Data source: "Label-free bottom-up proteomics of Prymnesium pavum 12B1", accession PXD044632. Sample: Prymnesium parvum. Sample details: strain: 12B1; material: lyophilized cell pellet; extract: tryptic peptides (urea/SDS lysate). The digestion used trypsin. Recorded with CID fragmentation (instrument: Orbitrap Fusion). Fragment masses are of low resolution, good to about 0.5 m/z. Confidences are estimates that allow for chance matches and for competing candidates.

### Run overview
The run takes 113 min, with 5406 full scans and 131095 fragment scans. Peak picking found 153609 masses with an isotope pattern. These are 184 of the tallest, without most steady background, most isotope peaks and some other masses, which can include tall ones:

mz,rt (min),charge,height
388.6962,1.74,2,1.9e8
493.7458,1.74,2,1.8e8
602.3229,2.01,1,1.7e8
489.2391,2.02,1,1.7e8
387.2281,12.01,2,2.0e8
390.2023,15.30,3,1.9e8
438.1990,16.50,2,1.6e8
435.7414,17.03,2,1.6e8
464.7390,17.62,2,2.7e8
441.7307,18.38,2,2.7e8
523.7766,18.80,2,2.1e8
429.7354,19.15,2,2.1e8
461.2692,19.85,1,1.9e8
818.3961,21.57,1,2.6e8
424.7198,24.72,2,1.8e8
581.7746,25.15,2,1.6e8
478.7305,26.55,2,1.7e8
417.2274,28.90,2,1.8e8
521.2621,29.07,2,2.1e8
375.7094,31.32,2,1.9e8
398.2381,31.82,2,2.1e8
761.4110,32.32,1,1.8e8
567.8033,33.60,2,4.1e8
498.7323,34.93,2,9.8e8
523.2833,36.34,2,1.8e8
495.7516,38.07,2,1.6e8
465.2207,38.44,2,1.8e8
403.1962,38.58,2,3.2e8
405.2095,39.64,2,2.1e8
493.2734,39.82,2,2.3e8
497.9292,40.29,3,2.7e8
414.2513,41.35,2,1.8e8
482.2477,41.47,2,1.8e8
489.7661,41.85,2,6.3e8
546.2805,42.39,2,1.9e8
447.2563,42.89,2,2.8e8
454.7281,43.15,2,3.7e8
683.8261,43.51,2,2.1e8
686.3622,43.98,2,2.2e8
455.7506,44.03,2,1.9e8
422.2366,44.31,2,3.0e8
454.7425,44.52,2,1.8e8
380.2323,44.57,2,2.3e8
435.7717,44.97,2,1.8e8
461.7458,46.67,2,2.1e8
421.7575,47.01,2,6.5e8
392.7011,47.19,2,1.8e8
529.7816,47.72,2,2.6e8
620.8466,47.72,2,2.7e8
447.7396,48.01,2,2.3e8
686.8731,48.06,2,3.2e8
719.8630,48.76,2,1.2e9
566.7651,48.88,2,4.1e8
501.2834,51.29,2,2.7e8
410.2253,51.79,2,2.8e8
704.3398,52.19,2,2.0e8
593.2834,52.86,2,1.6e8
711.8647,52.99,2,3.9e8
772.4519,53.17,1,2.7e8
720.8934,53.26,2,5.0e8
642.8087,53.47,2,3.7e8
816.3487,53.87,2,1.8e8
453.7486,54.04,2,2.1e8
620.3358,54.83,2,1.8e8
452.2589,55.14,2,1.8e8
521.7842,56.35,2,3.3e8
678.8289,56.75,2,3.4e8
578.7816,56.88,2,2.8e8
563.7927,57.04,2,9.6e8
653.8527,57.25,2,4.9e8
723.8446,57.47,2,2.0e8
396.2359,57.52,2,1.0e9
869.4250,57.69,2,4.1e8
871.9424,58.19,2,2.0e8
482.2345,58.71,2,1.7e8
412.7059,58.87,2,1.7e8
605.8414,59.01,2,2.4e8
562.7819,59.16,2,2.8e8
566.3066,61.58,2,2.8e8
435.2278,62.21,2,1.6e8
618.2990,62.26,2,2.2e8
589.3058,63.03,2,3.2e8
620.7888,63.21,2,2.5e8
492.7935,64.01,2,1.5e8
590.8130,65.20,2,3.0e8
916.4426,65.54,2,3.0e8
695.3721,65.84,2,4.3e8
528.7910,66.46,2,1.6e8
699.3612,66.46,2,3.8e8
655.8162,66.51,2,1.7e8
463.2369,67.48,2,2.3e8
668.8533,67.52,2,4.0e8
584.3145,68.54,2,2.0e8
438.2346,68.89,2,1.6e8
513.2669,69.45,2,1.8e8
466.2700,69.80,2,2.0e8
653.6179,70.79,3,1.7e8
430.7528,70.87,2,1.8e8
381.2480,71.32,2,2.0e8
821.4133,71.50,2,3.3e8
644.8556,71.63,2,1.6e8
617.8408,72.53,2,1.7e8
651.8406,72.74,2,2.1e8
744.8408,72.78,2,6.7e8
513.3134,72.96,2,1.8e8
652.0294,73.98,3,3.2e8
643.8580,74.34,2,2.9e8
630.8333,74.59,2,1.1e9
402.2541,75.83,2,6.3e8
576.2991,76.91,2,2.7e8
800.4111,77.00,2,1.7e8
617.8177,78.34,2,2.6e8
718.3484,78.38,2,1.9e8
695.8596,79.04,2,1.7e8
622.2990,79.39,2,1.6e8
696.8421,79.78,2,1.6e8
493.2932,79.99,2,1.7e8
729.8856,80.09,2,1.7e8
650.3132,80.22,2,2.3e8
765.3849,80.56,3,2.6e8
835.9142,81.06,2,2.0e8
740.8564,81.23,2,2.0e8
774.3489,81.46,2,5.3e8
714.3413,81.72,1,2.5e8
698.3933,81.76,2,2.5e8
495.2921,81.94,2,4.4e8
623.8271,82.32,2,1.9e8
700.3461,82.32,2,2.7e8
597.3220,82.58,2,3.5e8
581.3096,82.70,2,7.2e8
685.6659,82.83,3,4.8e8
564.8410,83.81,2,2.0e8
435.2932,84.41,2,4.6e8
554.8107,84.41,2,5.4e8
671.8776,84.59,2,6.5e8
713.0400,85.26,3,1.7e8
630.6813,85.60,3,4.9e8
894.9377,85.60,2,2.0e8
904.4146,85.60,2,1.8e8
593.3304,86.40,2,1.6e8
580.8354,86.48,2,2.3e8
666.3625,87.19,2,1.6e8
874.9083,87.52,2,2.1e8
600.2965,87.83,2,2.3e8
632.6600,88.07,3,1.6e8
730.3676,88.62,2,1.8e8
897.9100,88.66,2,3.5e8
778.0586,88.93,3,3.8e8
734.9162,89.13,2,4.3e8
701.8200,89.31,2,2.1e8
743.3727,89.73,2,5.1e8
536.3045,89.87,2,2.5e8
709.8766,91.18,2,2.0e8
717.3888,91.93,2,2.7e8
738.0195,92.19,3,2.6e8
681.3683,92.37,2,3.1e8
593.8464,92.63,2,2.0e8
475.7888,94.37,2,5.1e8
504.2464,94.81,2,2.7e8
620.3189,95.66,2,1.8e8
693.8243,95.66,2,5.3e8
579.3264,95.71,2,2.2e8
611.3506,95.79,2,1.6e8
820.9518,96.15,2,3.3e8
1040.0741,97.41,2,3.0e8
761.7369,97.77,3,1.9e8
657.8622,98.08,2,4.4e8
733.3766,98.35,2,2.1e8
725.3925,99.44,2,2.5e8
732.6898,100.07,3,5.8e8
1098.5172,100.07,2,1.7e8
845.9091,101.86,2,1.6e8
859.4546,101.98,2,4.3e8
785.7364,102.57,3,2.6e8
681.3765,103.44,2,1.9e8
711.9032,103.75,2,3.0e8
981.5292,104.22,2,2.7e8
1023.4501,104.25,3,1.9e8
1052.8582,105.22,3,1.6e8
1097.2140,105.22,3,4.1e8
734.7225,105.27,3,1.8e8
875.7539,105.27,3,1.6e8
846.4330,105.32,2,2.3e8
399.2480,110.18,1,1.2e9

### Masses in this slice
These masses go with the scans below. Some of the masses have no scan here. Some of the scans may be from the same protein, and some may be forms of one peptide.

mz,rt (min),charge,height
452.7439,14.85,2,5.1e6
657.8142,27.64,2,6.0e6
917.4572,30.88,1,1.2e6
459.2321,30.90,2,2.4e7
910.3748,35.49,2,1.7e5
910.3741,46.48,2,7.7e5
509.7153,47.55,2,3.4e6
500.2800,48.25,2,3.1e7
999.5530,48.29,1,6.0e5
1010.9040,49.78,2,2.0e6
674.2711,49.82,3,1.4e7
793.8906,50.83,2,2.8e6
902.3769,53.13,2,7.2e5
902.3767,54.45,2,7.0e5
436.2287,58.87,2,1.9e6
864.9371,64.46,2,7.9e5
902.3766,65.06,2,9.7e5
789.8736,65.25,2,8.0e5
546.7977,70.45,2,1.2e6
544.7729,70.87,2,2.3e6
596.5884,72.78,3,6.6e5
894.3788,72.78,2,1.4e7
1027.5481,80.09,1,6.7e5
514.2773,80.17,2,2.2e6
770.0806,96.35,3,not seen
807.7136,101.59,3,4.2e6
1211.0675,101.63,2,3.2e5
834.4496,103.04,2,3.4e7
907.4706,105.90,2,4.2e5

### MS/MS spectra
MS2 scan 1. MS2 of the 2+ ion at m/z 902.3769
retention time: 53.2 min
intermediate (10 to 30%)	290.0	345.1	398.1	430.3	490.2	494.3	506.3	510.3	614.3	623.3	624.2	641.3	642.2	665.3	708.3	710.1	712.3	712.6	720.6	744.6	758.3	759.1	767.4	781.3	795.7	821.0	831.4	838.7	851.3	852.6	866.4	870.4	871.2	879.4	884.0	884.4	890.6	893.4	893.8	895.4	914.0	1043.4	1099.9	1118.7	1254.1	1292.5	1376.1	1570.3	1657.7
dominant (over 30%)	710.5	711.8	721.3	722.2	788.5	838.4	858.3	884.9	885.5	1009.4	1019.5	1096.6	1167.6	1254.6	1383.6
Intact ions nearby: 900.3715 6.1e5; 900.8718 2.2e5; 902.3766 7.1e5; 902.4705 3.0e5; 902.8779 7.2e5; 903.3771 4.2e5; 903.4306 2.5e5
Peaks accounted for:
494.3,y4
623.3,y5
710.5,y6
781.3,y7
895.4,y8
1009.4,y9
1096.6,y10
1167.6,y11
1254.6,y12
1383.6,y13
290.0,b3
708.3,b7
1657.7,b16
1292.5,b13-18
893.4,prec-18^2
624.2,y5 M+1
Leading candidate: MSAMESASNNASEM[Oxidation]ISK, near certain
Protein: ATP synthase subunit gamma (AB1Y20_003117, A0AB34JB12)

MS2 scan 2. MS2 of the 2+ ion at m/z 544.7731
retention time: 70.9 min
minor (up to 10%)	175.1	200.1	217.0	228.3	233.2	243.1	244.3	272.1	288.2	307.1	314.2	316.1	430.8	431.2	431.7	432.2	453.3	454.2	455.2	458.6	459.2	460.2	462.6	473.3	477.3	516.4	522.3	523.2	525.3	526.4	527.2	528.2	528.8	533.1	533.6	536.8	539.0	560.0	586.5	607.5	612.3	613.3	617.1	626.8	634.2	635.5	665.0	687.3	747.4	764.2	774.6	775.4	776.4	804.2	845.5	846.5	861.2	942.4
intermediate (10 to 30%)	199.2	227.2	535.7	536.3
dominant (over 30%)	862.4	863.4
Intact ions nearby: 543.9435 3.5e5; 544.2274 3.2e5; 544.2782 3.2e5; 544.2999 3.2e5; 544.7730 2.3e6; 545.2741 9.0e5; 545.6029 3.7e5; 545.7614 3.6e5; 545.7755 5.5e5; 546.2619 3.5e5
Peaks accounted for:
454.2,y3
525.3,y4
612.3,y5
775.4,y6
862.4,y7
227.2,b2
314.2,b3
942.4,b8
459.2,b4-18
460.2,b4-17
199.2,a2
535.7,prec-18^2
526.4,y4 M+1
613.3,y5 M+1
776.4,y6 M+1
863.4,y7 M+1
Leading candidate: LISYSAFC[Carbamidomethyl]K, near certain
Protein: EF-hand domain-containing protein (AB1Y20_002862, A0AB34JD04)

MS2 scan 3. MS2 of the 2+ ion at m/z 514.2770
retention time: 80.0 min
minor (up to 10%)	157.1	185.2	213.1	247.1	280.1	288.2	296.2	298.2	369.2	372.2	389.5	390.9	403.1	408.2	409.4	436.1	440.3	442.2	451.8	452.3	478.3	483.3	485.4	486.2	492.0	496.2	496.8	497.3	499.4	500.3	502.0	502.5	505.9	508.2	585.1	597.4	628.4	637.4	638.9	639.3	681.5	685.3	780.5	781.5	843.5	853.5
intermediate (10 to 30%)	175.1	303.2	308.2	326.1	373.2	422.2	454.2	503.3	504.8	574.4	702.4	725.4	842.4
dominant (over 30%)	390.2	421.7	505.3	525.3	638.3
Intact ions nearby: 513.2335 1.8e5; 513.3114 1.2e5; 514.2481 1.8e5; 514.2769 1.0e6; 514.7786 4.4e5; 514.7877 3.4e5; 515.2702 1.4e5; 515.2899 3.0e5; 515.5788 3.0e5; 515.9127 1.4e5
Peaks accounted for:
175.1,y1
303.2,y2
390.2,y3
503.3,y4
574.4,y5
702.4,y6
408.2,y7^2
451.8,y8^2
213.1,b2
326.1,b3
454.2,b4
525.3,b5
638.3,b6
725.4,b7
853.5,b8
157.1,y1-18
372.2,y3-18
373.2,y3-17
486.2,y4-17
308.2,b3-18
508.2,b5-17
185.2,a2
298.2,a3
505.3,prec-18^2
Leading candidate: [Formyl]-PSLQALSQR, very likely
Protein: ATP synthase subunit gamma (AB1Y20_003117, A0AB34JB12)

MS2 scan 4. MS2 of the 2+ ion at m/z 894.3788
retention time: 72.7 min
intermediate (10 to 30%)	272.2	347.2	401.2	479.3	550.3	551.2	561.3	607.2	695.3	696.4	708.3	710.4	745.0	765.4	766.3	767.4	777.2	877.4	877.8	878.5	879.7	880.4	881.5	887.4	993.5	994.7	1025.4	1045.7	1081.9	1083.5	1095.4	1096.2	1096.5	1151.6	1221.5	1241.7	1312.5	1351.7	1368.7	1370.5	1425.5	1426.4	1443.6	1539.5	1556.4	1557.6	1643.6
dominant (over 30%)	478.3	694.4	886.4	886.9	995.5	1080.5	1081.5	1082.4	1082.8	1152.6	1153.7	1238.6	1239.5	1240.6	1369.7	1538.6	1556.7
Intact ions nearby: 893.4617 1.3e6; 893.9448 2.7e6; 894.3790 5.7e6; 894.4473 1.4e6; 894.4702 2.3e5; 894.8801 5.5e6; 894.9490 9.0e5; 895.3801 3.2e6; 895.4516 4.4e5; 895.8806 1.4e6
Against scan 1, this peptide measures about 16.00 Da lighter. Shared peaks include scan 1's b7. Shifted by that mass: that scan's y4 to 478.3, y5 to 607.2, y6 to 694.4, y7 to 765.4, y9 to 993.5.
Peaks accounted for:
347.2,y3
478.3,y4
607.2,y5
694.4,y6
765.4,y7
993.5,y9
1080.5,y10
1151.6,y11
1238.6,y12
550.3,b5
708.3,b7
1221.5,y12-17
272.2,b3-18
777.2,b8-18
886.4,prec-17^2
1081.5,y10 M+1
1239.5,y12 M+1
Leading candidate: MSAMESASNNASEMISK, near certain
Protein: ATP synthase subunit gamma (AB1Y20_003117, A0AB34JB12)

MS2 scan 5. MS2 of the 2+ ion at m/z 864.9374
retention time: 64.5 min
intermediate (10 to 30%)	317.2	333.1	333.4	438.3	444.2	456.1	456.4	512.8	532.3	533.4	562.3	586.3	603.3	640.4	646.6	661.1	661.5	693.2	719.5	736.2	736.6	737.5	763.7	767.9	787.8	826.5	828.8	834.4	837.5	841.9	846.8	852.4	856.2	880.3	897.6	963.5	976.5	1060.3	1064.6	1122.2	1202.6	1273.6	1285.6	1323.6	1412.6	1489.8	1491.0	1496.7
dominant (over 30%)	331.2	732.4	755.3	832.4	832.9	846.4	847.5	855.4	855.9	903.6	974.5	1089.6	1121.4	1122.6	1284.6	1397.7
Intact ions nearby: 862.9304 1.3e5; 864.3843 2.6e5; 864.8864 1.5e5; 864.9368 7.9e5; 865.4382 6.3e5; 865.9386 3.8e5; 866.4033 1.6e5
Peaks accounted for:
317.2,y3
661.5,y7
832.4,y9
903.6,y10
974.5,y11
1089.6,y12
1202.6,y13
1273.6,y14
1489.8,y16
456.1,b4
640.4,b6
755.3,b7
826.5,b8
897.6,b9
1412.6,b15
438.3,b4-18
880.3,b9-17
1323.6,b14-18
855.9,prec-18^2
1491.0,y16 M+1
Leading candidate: [Gln->pyro-Glu]-QKTDALDAAGNTTAAIGK, near certain
Protein: H(+)-exporting diphosphatase (AB1Y20_008172, A0AB34ITG5)

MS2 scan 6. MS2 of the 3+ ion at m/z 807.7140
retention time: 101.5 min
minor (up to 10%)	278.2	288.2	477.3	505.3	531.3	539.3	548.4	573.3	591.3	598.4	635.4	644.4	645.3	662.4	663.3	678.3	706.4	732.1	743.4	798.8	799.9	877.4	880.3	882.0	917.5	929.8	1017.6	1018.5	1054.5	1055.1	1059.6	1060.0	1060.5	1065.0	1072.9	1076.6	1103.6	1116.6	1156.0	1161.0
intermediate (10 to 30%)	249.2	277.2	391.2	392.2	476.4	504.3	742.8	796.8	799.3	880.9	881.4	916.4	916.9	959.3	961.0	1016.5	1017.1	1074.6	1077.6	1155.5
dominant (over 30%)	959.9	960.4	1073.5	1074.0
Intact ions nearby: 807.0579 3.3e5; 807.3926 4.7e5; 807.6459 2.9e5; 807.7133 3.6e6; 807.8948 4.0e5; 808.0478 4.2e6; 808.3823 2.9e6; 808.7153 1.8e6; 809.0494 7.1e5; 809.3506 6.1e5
Peaks accounted for:
799.3,y14^2
880.3,y15^2
916.4,y16^2
959.9,y17^2
1073.5,y19^2
277.2,b2
391.2,b3
504.3,b4
591.3,b5
662.4,b6
573.3,b5-18
644.4,b6-18
645.3,b6-17
249.2,a2
476.4,a4
505.3,b4 M+1
Leading candidate: IYNISAYLEDHPGGEEVLMDR, very likely
Protein: Cytochrome b5 heme-binding domain-containing protein (AB1Y20_009798, A0AB34K5K5)

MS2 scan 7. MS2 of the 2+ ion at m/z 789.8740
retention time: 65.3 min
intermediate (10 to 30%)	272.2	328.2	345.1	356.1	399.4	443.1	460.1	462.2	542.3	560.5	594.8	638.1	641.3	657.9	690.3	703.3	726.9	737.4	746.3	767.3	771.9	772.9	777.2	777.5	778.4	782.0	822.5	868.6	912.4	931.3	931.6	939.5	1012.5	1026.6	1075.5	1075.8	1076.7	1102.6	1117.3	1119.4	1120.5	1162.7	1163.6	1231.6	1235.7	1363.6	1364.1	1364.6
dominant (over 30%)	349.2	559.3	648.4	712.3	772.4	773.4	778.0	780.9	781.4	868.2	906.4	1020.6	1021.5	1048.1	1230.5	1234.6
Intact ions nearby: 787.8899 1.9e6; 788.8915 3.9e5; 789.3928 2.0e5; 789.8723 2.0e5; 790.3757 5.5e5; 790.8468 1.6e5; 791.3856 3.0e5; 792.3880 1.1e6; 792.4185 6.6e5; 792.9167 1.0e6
Peaks accounted for: none
Leading candidate: no peptide assigned

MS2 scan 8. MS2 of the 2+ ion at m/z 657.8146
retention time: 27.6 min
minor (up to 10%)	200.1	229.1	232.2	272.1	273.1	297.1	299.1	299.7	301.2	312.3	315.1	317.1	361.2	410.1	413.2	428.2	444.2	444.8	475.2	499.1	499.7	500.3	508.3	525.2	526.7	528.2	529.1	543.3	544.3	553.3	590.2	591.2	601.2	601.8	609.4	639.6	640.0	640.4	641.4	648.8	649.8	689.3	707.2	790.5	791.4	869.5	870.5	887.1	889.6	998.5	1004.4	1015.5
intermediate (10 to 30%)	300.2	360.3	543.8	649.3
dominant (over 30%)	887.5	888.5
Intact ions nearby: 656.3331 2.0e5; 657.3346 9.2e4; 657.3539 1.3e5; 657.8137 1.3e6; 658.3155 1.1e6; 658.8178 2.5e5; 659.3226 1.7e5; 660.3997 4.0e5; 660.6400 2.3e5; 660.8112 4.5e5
Peaks accounted for:
360.3,y3
475.2,y4
590.2,y5
689.3,y6
790.5,y7
887.5,y8
444.2,y8^2
1015.5,y9
543.8,y10^2
229.1,b2
300.2,b3
428.2,b4
869.5,y8-18
998.5,y9-17
410.1,b4-18
707.2,b7-18
272.1,a3
648.8,prec-18^2
361.2,y3 M+1
591.2,y5 M+1
791.4,y7 M+1
888.5,y8 M+1
Leading candidate: [Acetyl]-ADAQPTVDDKGR, near certain
Protein: Cytochrome b5 heme-binding domain-containing protein (AB1Y20_009798, A0AB34K5K5)

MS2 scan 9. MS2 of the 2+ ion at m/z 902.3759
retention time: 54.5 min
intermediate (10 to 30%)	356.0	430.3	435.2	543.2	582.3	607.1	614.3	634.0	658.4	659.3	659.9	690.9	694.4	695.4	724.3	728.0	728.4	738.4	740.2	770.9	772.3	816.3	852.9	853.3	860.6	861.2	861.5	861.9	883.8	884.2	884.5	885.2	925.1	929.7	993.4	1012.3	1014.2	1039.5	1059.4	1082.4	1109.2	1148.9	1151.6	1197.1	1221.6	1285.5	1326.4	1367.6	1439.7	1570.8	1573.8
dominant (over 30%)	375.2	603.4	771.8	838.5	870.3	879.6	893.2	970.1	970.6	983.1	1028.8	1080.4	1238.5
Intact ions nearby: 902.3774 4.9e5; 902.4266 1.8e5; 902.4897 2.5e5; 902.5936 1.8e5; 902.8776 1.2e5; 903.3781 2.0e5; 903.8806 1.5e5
Against scan 4, this peptide measures about 15.99 Da heavier. Recurring here: scan 4's y5, y6, y9, y10, y11 and y12. Moved by the same mass: that scan's b7 to 724.3.
Peaks accounted for:
607.1,y5
694.4,y6
879.6,y8
993.4,y9
1080.4,y10
1151.6,y11
1238.5,y12
1367.6,y13
724.3,b7
1039.5,b10
1326.4,b13
1570.8,b15
1221.6,y12-17
893.2,prec-18^2
Leading candidate: M[Oxidation]SAMESASNNASEMISK, likely; alternatively MSAM[Oxidation]ESASNNASEMISK, long shot
Protein: ATP synthase subunit gamma (AB1Y20_003117, A0AB34JB12)

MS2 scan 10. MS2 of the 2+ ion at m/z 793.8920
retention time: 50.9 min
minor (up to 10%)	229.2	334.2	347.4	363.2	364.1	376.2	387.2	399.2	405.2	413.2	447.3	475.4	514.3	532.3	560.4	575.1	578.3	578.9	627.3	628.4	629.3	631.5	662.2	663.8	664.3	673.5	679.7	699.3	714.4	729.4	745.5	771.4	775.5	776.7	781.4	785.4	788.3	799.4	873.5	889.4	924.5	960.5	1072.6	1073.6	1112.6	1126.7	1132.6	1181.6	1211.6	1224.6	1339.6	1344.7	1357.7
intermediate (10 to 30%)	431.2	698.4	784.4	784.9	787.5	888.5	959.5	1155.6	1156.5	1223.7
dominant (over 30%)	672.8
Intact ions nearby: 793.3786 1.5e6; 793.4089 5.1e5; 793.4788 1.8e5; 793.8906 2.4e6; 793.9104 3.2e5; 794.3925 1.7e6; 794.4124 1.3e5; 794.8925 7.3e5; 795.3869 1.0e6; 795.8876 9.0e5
Peaks accounted for:
376.2,y3
475.4,y4
631.5,y6
745.5,y7
873.5,y8
1132.6,y10
1344.7,y12
672.8,y12^2
714.4,b6
1112.6,b10
1211.6,b11
1339.6,b12
784.9,prec-18^2
Leading candidate: LEPDC[Carbamidomethyl]VQNGVVQTK, near certain
Protein: H(+)-exporting diphosphatase (AB1Y20_008172, A0AB34ITG5)

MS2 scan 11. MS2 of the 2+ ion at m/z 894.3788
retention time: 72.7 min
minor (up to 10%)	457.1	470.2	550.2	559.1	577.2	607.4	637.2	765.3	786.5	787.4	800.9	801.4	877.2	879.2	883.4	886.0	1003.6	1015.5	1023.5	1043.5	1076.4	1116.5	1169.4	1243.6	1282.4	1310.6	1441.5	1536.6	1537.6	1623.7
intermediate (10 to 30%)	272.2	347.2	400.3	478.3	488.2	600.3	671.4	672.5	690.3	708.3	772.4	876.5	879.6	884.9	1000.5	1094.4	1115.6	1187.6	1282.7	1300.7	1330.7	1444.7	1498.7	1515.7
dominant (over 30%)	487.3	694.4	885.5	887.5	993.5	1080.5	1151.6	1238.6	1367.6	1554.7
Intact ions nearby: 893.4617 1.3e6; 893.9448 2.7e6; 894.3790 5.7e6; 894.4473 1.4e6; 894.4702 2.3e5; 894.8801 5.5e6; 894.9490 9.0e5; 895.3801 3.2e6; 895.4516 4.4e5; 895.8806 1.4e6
Same precursor as scan 4 and at about the same time. Recurring here: scan 4's y4, y5, y6, y7, y9, y10, y11 and y12.
Peaks accounted for:
347.2,y3
478.3,y4
607.4,y5
694.4,y6
765.3,y7
879.6,y8
993.5,y9
1080.5,y10
1151.6,y11
1238.6,y12
1367.6,y13
1498.7,y14
550.2,b5
637.2,b6
708.3,b7
1023.5,b10
1094.4,b11
1310.6,b13
1441.5,b14
1554.7,b15
272.2,b3-18
690.3,b7-18
1076.4,b11-18
1536.6,b15-18
1537.6,b15-17
1623.7,b16-18
885.5,prec-18^2
Leading candidate: MSAMESASNNASEMISK, near certain
Protein: ATP synthase subunit gamma (AB1Y20_003117, A0AB34JB12)

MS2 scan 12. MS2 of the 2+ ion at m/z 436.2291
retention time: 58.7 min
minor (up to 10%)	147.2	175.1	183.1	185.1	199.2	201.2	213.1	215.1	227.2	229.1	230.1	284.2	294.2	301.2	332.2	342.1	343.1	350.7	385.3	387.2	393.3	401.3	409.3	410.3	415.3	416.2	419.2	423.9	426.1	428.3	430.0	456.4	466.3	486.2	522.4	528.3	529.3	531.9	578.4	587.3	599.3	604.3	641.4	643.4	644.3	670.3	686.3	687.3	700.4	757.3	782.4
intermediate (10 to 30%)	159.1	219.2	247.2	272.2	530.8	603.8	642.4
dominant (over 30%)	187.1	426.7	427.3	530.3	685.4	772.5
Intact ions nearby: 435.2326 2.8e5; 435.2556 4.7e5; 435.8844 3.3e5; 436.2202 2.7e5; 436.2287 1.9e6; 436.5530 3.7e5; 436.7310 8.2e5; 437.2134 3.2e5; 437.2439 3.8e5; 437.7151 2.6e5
Peaks accounted for:
147.2,y1
294.2,y2
393.3,y3
522.4,y4
685.4,y5
772.5,y6
187.1,b2
578.4,b5
332.2,b3-18
159.1,a2
427.3,prec-18^2
686.3,y5 M+1
Leading candidate: VSYEVFK, near certain
Protein: EF-hand domain-containing protein (AB1Y20_002862, A0AB34JD04)

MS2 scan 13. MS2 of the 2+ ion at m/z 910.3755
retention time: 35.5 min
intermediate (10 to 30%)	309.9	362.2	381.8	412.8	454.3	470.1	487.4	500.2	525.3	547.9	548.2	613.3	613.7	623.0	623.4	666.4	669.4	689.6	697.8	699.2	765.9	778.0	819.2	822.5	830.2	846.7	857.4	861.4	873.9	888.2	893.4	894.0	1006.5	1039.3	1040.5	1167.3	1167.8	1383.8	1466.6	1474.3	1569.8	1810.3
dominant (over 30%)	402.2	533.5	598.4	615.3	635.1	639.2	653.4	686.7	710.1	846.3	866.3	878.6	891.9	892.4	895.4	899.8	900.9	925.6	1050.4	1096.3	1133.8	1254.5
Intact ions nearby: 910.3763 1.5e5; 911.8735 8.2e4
Relative to scan 1, this peptide measures about 16.00 Da heavier. Shared peaks include scan 1's y5, y6, y8, y10, y11 and y12.
Peaks accounted for:
623.0,y5
710.1,y6
895.4,y8
1096.3,y10
1167.3,y11
1254.5,y12
765.9,y14^2
653.4,b6
1039.3,b10
548.2,b5-18
635.1,b6-18
900.9,prec-18^2
Leading candidate: MSAM[Oxidation]ESASNNASEM[Oxidation]ISK, likely; alternatively M[Oxidation]SAMESASNNASEM[Oxidation]ISK, long shot
Protein: ATP synthase subunit gamma (AB1Y20_003117, A0AB34JB12)

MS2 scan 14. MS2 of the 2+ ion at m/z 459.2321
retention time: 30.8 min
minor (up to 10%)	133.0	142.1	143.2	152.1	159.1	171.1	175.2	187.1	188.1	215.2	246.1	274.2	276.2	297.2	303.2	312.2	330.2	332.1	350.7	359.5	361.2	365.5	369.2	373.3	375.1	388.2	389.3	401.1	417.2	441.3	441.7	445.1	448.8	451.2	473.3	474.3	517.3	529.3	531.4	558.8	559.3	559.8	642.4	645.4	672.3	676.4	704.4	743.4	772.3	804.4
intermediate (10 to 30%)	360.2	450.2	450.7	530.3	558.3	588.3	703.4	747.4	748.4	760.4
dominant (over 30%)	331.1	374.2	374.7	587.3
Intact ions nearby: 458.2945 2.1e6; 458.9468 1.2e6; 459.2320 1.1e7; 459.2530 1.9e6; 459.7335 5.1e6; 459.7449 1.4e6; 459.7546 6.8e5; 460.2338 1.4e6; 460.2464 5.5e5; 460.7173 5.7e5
Peaks accounted for:
175.2,y1
246.1,y2
360.2,y3
473.3,y4
530.3,y5
587.3,y6
747.4,y7
374.2,y7^2
171.1,b2
331.1,b3
388.2,b4
445.1,b5
558.3,b6
672.3,b7
743.4,b8
143.2,a2
303.2,a3
450.2,prec-18^2
361.2,y3 M+1
474.3,y4 M+1
531.4,y5 M+1
588.3,y6 M+1
748.4,y7 M+1
Leading candidate: GLC[Carbamidomethyl]GGINAR, near certain
Protein: ATP synthase subunit gamma (AB1Y20_003117, A0AB34JB12)

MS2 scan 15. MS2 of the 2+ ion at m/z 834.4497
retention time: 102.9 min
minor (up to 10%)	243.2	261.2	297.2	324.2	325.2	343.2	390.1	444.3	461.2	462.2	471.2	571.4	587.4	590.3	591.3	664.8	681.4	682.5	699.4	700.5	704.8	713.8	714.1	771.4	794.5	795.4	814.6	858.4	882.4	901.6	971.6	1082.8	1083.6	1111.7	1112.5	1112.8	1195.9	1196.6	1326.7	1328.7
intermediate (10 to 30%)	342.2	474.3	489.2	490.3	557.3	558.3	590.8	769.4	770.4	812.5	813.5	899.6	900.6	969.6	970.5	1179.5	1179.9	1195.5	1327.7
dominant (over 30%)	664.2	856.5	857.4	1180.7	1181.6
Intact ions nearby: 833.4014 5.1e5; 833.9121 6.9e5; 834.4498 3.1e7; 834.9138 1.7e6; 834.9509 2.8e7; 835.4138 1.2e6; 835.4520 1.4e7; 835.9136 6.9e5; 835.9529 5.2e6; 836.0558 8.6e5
Peaks accounted for: none
Leading candidate: none found

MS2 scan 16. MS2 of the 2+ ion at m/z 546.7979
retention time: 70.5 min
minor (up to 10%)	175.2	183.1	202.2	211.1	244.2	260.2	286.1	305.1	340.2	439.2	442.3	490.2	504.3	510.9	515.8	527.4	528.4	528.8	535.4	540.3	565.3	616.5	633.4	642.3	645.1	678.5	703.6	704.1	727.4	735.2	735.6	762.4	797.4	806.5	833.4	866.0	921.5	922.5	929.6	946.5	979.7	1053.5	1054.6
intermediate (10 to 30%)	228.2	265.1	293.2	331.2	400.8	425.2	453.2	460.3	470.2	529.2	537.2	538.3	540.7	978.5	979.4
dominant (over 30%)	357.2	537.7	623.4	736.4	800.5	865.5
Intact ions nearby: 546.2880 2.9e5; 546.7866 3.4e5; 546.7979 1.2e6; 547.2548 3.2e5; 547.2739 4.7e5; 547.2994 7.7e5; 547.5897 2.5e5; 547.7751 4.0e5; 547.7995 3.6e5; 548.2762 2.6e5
Peaks accounted for:
260.2,y2
331.2,y3
460.3,y4
623.4,y5
736.4,y6
865.5,y7
979.4,y8
228.2,b2
357.2,b3
470.2,b4
633.4,b5
762.4,b6
833.4,b7
946.5,b8
211.1,b2-17
340.2,b3-17
453.2,b4-17
537.7,prec-18^2
Leading candidate: LNELYEAIK, near certain
Protein: H(+)-exporting diphosphatase (AB1Y20_008172, A0AB34ITG5)

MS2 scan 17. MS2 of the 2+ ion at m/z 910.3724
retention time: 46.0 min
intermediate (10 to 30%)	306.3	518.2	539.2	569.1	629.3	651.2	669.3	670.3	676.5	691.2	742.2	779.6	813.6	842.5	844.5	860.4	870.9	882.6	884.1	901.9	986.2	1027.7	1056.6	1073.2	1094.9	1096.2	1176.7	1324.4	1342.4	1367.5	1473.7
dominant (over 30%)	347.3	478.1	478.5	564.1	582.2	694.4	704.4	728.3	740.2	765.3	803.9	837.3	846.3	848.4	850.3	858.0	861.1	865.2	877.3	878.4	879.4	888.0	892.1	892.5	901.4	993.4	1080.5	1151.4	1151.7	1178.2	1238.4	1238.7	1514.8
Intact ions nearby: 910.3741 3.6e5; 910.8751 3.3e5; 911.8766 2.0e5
Relative to scan 4, the neutral mass is about 31.99 Da heavier. Shared peaks include scan 4's y3, y4, y6, y7, y9, y10, y11 and y12. Shifted by that mass: that scan's b5 to 582.2, b7 to 740.2.
Peaks accounted for:
347.3,y3
478.1,y4
694.4,y6
765.3,y7
879.4,y8
993.4,y9
1080.5,y10
1151.4,y11
1238.4,y12
1367.5,y13
1514.8,y14
306.3,b3
582.2,b5
669.3,b6
740.2,b7
1342.4,b13
1473.7,b14
564.1,b5-18
651.2,b6-18
1324.4,b13-18
901.4,prec-18^2
Leading candidate: M[Oxidation]SAM[Oxidation]ESASNNASEMISK, near certain
Protein: ATP synthase subunit gamma (AB1Y20_003117, A0AB34JB12)

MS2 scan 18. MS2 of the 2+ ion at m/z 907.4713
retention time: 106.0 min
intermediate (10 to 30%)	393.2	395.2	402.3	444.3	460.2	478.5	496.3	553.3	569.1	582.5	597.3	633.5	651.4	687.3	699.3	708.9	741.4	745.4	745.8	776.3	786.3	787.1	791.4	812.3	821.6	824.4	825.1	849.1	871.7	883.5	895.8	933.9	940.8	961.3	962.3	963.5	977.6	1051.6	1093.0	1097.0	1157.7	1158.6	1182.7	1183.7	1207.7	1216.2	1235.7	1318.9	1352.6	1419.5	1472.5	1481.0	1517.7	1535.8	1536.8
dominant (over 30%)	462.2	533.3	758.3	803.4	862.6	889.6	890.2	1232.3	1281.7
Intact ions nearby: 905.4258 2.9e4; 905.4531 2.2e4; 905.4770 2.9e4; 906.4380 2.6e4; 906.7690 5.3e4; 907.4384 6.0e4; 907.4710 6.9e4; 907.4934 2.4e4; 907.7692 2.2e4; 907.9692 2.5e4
Peaks accounted for:
462.2,y5
533.3,y6
745.4,y8
1318.9,y13
395.2,b4
496.3,b5
597.3,b6
940.8,b9
1182.7,b11
1281.7,b12
1481.0,b15
444.3,y5-18
478.5,b5-18
821.6,b8-18
1051.6,b10-18
Leading candidate: [Gln->pyro-Glu]-QAVITTELTEIVAGAESV, near certain
Protein: ATP synthase subunit gamma (AB1Y20_003117, A0AB34JB12)

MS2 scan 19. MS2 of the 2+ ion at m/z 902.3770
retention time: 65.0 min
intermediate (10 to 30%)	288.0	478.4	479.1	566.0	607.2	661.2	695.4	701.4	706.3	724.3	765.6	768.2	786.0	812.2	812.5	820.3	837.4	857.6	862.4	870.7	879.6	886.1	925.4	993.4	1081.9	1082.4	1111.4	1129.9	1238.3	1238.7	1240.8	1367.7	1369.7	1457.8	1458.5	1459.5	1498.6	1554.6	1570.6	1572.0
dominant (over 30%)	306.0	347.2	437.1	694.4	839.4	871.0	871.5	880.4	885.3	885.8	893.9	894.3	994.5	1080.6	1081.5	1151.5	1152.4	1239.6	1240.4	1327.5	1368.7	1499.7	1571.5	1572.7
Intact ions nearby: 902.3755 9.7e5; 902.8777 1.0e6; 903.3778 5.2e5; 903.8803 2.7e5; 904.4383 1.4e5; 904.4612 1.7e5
Relative to scan 17, this peptide measures about 15.99 Da lighter. The peaks in common include scan 17's y6, y7, y8, y9, y10, y11, y12 and y13. Moved by the same mass: that scan's b5 to 566.0, b7 to 724.3, b14 to 1457.8, y14 to 1498.6.
Peaks accounted for:
347.2,y3
478.4,y4
607.2,y5
694.4,y6
765.6,y7
879.6,y8
993.4,y9
1080.6,y10
1151.5,y11
1238.7,y12
1367.7,y13
1498.6,y14
306.0,b3
437.1,b4
566.0,b5
724.3,b7
925.4,b9
1457.8,b14
1570.6,b15
862.4,y8-17
288.0,b3-18
706.3,b7-18
894.3,prec-17^2
695.4,y6 M+1
1499.7,y14 M+1
Leading candidate: M[Oxidation]SAMESASNNASEMISK, very likely
Protein: ATP synthase subunit gamma (AB1Y20_003117, A0AB34JB12)

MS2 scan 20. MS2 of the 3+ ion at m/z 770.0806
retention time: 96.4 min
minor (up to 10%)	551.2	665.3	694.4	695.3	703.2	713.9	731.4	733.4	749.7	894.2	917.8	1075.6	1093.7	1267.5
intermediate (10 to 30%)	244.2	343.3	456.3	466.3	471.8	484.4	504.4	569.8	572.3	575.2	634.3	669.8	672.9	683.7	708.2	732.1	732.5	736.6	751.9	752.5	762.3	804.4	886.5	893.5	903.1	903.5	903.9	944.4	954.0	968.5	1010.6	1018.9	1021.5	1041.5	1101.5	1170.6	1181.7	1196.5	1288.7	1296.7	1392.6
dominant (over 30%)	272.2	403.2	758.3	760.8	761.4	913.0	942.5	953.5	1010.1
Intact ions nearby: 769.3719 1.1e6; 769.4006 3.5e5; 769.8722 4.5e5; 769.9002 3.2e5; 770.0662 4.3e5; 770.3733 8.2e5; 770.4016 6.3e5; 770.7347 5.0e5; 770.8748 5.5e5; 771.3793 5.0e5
Peaks accounted for: none
Leading candidate: no confident match

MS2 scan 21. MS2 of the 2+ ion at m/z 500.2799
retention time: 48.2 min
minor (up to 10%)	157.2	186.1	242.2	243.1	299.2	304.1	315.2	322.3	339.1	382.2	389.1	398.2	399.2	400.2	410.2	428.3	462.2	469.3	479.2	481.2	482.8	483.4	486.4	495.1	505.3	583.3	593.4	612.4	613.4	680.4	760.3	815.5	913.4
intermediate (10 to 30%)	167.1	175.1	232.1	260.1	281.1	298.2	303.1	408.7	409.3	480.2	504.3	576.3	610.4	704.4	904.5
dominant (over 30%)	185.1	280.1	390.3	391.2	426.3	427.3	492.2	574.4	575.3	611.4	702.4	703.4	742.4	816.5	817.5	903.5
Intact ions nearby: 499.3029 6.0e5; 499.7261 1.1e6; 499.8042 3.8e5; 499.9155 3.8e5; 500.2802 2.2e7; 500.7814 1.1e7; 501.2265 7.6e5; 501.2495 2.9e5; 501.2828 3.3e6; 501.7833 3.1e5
Compared with scan 3, this peptide measures about 27.99 Da lighter. Recurring here: scan 3's y1, y2, y3, y5 and y6. Moved by the same mass: scan 3's b2 to 185.1, b3 to 298.2, b4 to 426.3, b6 to 610.4.
Peaks accounted for:
175.1,y1
303.1,y2
390.3,y3
574.4,y5
702.4,y6
815.5,y7
185.1,b2
298.2,b3
426.3,b4
610.4,b6
486.4,y4-17
167.1,b2-18
280.1,b3-18
409.3,b4-17
479.2,b5-18
480.2,b5-17
593.4,b6-17
680.4,b7-17
398.2,a4
469.3,a5
157.2,a2 or y1-18
481.2,b5-17 M+1
Leading candidate: PSLQALSQR, near certain
Protein: ATP synthase subunit gamma (AB1Y20_003117, A0AB34JB12)

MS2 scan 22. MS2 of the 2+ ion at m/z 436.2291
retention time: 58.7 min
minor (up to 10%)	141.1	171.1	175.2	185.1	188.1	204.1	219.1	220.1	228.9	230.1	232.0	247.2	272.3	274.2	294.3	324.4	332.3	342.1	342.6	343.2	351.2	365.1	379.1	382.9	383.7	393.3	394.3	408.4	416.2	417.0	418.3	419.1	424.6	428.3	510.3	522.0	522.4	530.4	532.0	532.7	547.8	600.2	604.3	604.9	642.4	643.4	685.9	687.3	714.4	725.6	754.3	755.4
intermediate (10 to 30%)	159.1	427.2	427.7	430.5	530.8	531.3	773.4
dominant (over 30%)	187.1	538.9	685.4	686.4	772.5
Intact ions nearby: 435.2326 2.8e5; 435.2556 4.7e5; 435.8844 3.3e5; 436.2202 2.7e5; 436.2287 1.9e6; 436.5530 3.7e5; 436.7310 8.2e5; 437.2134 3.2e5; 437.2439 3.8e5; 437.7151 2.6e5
Same precursor as scan 12 and at about the same time. Shared peaks include that scan's b2, y2, y3, y4, y5 and y6.
Peaks accounted for:
294.3,y2
393.3,y3
522.4,y4
685.4,y5
772.5,y6
187.1,b2
755.4,y6-17
332.3,b3-18
159.1,a2
427.2,prec-18^2
773.4,y6 M+1
Leading candidate: VSYEVFK, near certain
Protein: EF-hand domain-containing protein (AB1Y20_002862, A0AB34JD04)

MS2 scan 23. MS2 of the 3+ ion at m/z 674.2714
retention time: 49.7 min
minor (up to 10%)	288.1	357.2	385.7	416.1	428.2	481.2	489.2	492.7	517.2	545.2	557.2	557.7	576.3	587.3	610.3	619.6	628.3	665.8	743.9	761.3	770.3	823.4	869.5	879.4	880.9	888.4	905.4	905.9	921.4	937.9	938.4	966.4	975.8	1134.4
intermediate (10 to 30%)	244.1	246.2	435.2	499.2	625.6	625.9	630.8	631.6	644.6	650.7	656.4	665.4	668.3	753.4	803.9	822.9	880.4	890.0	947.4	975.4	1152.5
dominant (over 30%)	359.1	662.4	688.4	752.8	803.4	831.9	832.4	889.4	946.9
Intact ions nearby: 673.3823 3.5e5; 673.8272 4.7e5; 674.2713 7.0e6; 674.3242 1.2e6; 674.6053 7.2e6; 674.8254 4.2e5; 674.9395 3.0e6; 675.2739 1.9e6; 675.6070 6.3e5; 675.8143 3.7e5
Peaks accounted for:
246.2,y2
489.2,y4
576.3,y5
770.3,y7
385.7,y7^2
869.5,y8
435.2,y8^2
492.7,y9^2
557.2,y10^2
630.8,y11^2
688.4,y12^2
752.8,y13^2
803.4,y14^2
831.9,y15^2
889.4,y16^2
946.9,y17^2
975.4,y18^2
650.7,y18^3
244.1,b3
359.1,b4
416.1,b5
517.2,b6
761.3,b8
1152.5,b11
888.4,b17^2
743.9,y13-18^2
822.9,y15-18^2
937.9,y17-18^2
499.2,b6-18
628.3,b7-18
1134.4,b11-18
879.4,b17-18^2
668.3,prec-18^3
Leading candidate: AGDDGTEDFEDVGHSNEAR, near certain
Protein: Cytochrome b5 heme-binding domain-containing protein (AB1Y20_009798, A0AB34K5K5)

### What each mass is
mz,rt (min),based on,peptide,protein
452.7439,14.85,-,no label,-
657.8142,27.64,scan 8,[Acetyl]-ADAQPTVDDKGR,Cytochrome b5 heme-binding domain-containing protein (A0AB34K5K5)
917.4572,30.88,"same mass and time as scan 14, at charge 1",GLC[Carbamidomethyl]GGINAR,ATP synthase subunit gamma (A0AB34JB12)
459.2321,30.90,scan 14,GLC[Carbamidomethyl]GGINAR,ATP synthase subunit gamma (A0AB34JB12)
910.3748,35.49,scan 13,MSAM[Oxidation]ESASNNASEM[Oxidation]ISK (site uncertain),ATP synthase subunit gamma (A0AB34JB12)
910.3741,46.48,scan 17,M[Oxidation]SAM[Oxidation]ESASNNASEMISK,ATP synthase subunit gamma (A0AB34JB12)
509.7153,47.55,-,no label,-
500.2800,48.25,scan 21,PSLQALSQR,ATP synthase subunit gamma (A0AB34JB12)
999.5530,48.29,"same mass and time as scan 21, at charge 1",PSLQALSQR,ATP synthase subunit gamma (A0AB34JB12)
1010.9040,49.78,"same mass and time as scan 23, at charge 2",AGDDGTEDFEDVGHSNEAR,Cytochrome b5 heme-binding domain-containing protein (A0AB34K5K5)
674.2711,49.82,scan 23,AGDDGTEDFEDVGHSNEAR,Cytochrome b5 heme-binding domain-containing protein (A0AB34K5K5)
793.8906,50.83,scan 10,LEPDC[Carbamidomethyl]VQNGVVQTK,H(+)-exporting diphosphatase (A0AB34ITG5)
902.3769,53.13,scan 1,MSAMESASNNASEM[Oxidation]ISK,ATP synthase subunit gamma (A0AB34JB12)
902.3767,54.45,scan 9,M[Oxidation]SAMESASNNASEMISK (site uncertain),ATP synthase subunit gamma (A0AB34JB12)
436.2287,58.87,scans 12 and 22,VSYEVFK,EF-hand domain-containing protein (A0AB34JD04)
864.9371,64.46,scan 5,[Gln->pyro-Glu]-QKTDALDAAGNTTAAIGK,H(+)-exporting diphosphatase (A0AB34ITG5)
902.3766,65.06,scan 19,M[Oxidation]SAMESASNNASEMISK,ATP synthase subunit gamma (A0AB34JB12)
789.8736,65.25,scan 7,no label,-
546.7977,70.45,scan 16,LNELYEAIK,H(+)-exporting diphosphatase (A0AB34ITG5)
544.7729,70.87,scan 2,LISYSAFC[Carbamidomethyl]K,EF-hand domain-containing protein (A0AB34JD04)
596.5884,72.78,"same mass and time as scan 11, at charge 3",MSAMESASNNASEMISK,ATP synthase subunit gamma (A0AB34JB12)
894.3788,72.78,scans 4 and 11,MSAMESASNNASEMISK,ATP synthase subunit gamma (A0AB34JB12)
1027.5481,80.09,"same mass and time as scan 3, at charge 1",[Formyl]-PSLQALSQR,ATP synthase subunit gamma (A0AB34JB12)
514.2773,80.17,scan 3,[Formyl]-PSLQALSQR,ATP synthase subunit gamma (A0AB34JB12)
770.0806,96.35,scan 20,no label,-
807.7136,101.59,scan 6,IYNISAYLEDHPGGEEVLMDR,Cytochrome b5 heme-binding domain-containing protein (A0AB34K5K5)
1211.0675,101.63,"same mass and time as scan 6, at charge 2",IYNISAYLEDHPGGEEVLMDR,Cytochrome b5 heme-binding domain-containing protein (A0AB34K5K5)
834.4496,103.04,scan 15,no label,-
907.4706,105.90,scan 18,[Gln->pyro-Glu]-QAVITTELTEIVAGAESV,ATP synthase subunit gamma (A0AB34JB12)

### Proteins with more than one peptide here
- Scans 1, 3, 4, 9, 11, 13, 14, 17, 18, 19 and 21: 4 peptides of ATP synthase subunit gamma (AB1Y20_003117, A0AB34JB12). These scans cover residues 2-10, 78-86, 232-248 and 258-275 of its 275 residues.
- Scans 2, 12 and 22: 2 peptides of EF-hand domain-containing protein (AB1Y20_002862, A0AB34JD04). These scans cover residues 58-66 and 135-141 of its 152 residues.
- Scans 5, 10 and 16: 3 peptides of H(+)-exporting diphosphatase (AB1Y20_008172, A0AB34ITG5). These scans cover residues 88-96, 523-540 and 715-728 of its 786 residues.
- Scans 6, 8 and 23: 3 peptides of Cytochrome b5 heme-binding domain-containing protein (AB1Y20_009798, A0AB34K5K5). These scans cover residues 2-13 and 38-77 of its 132 residues.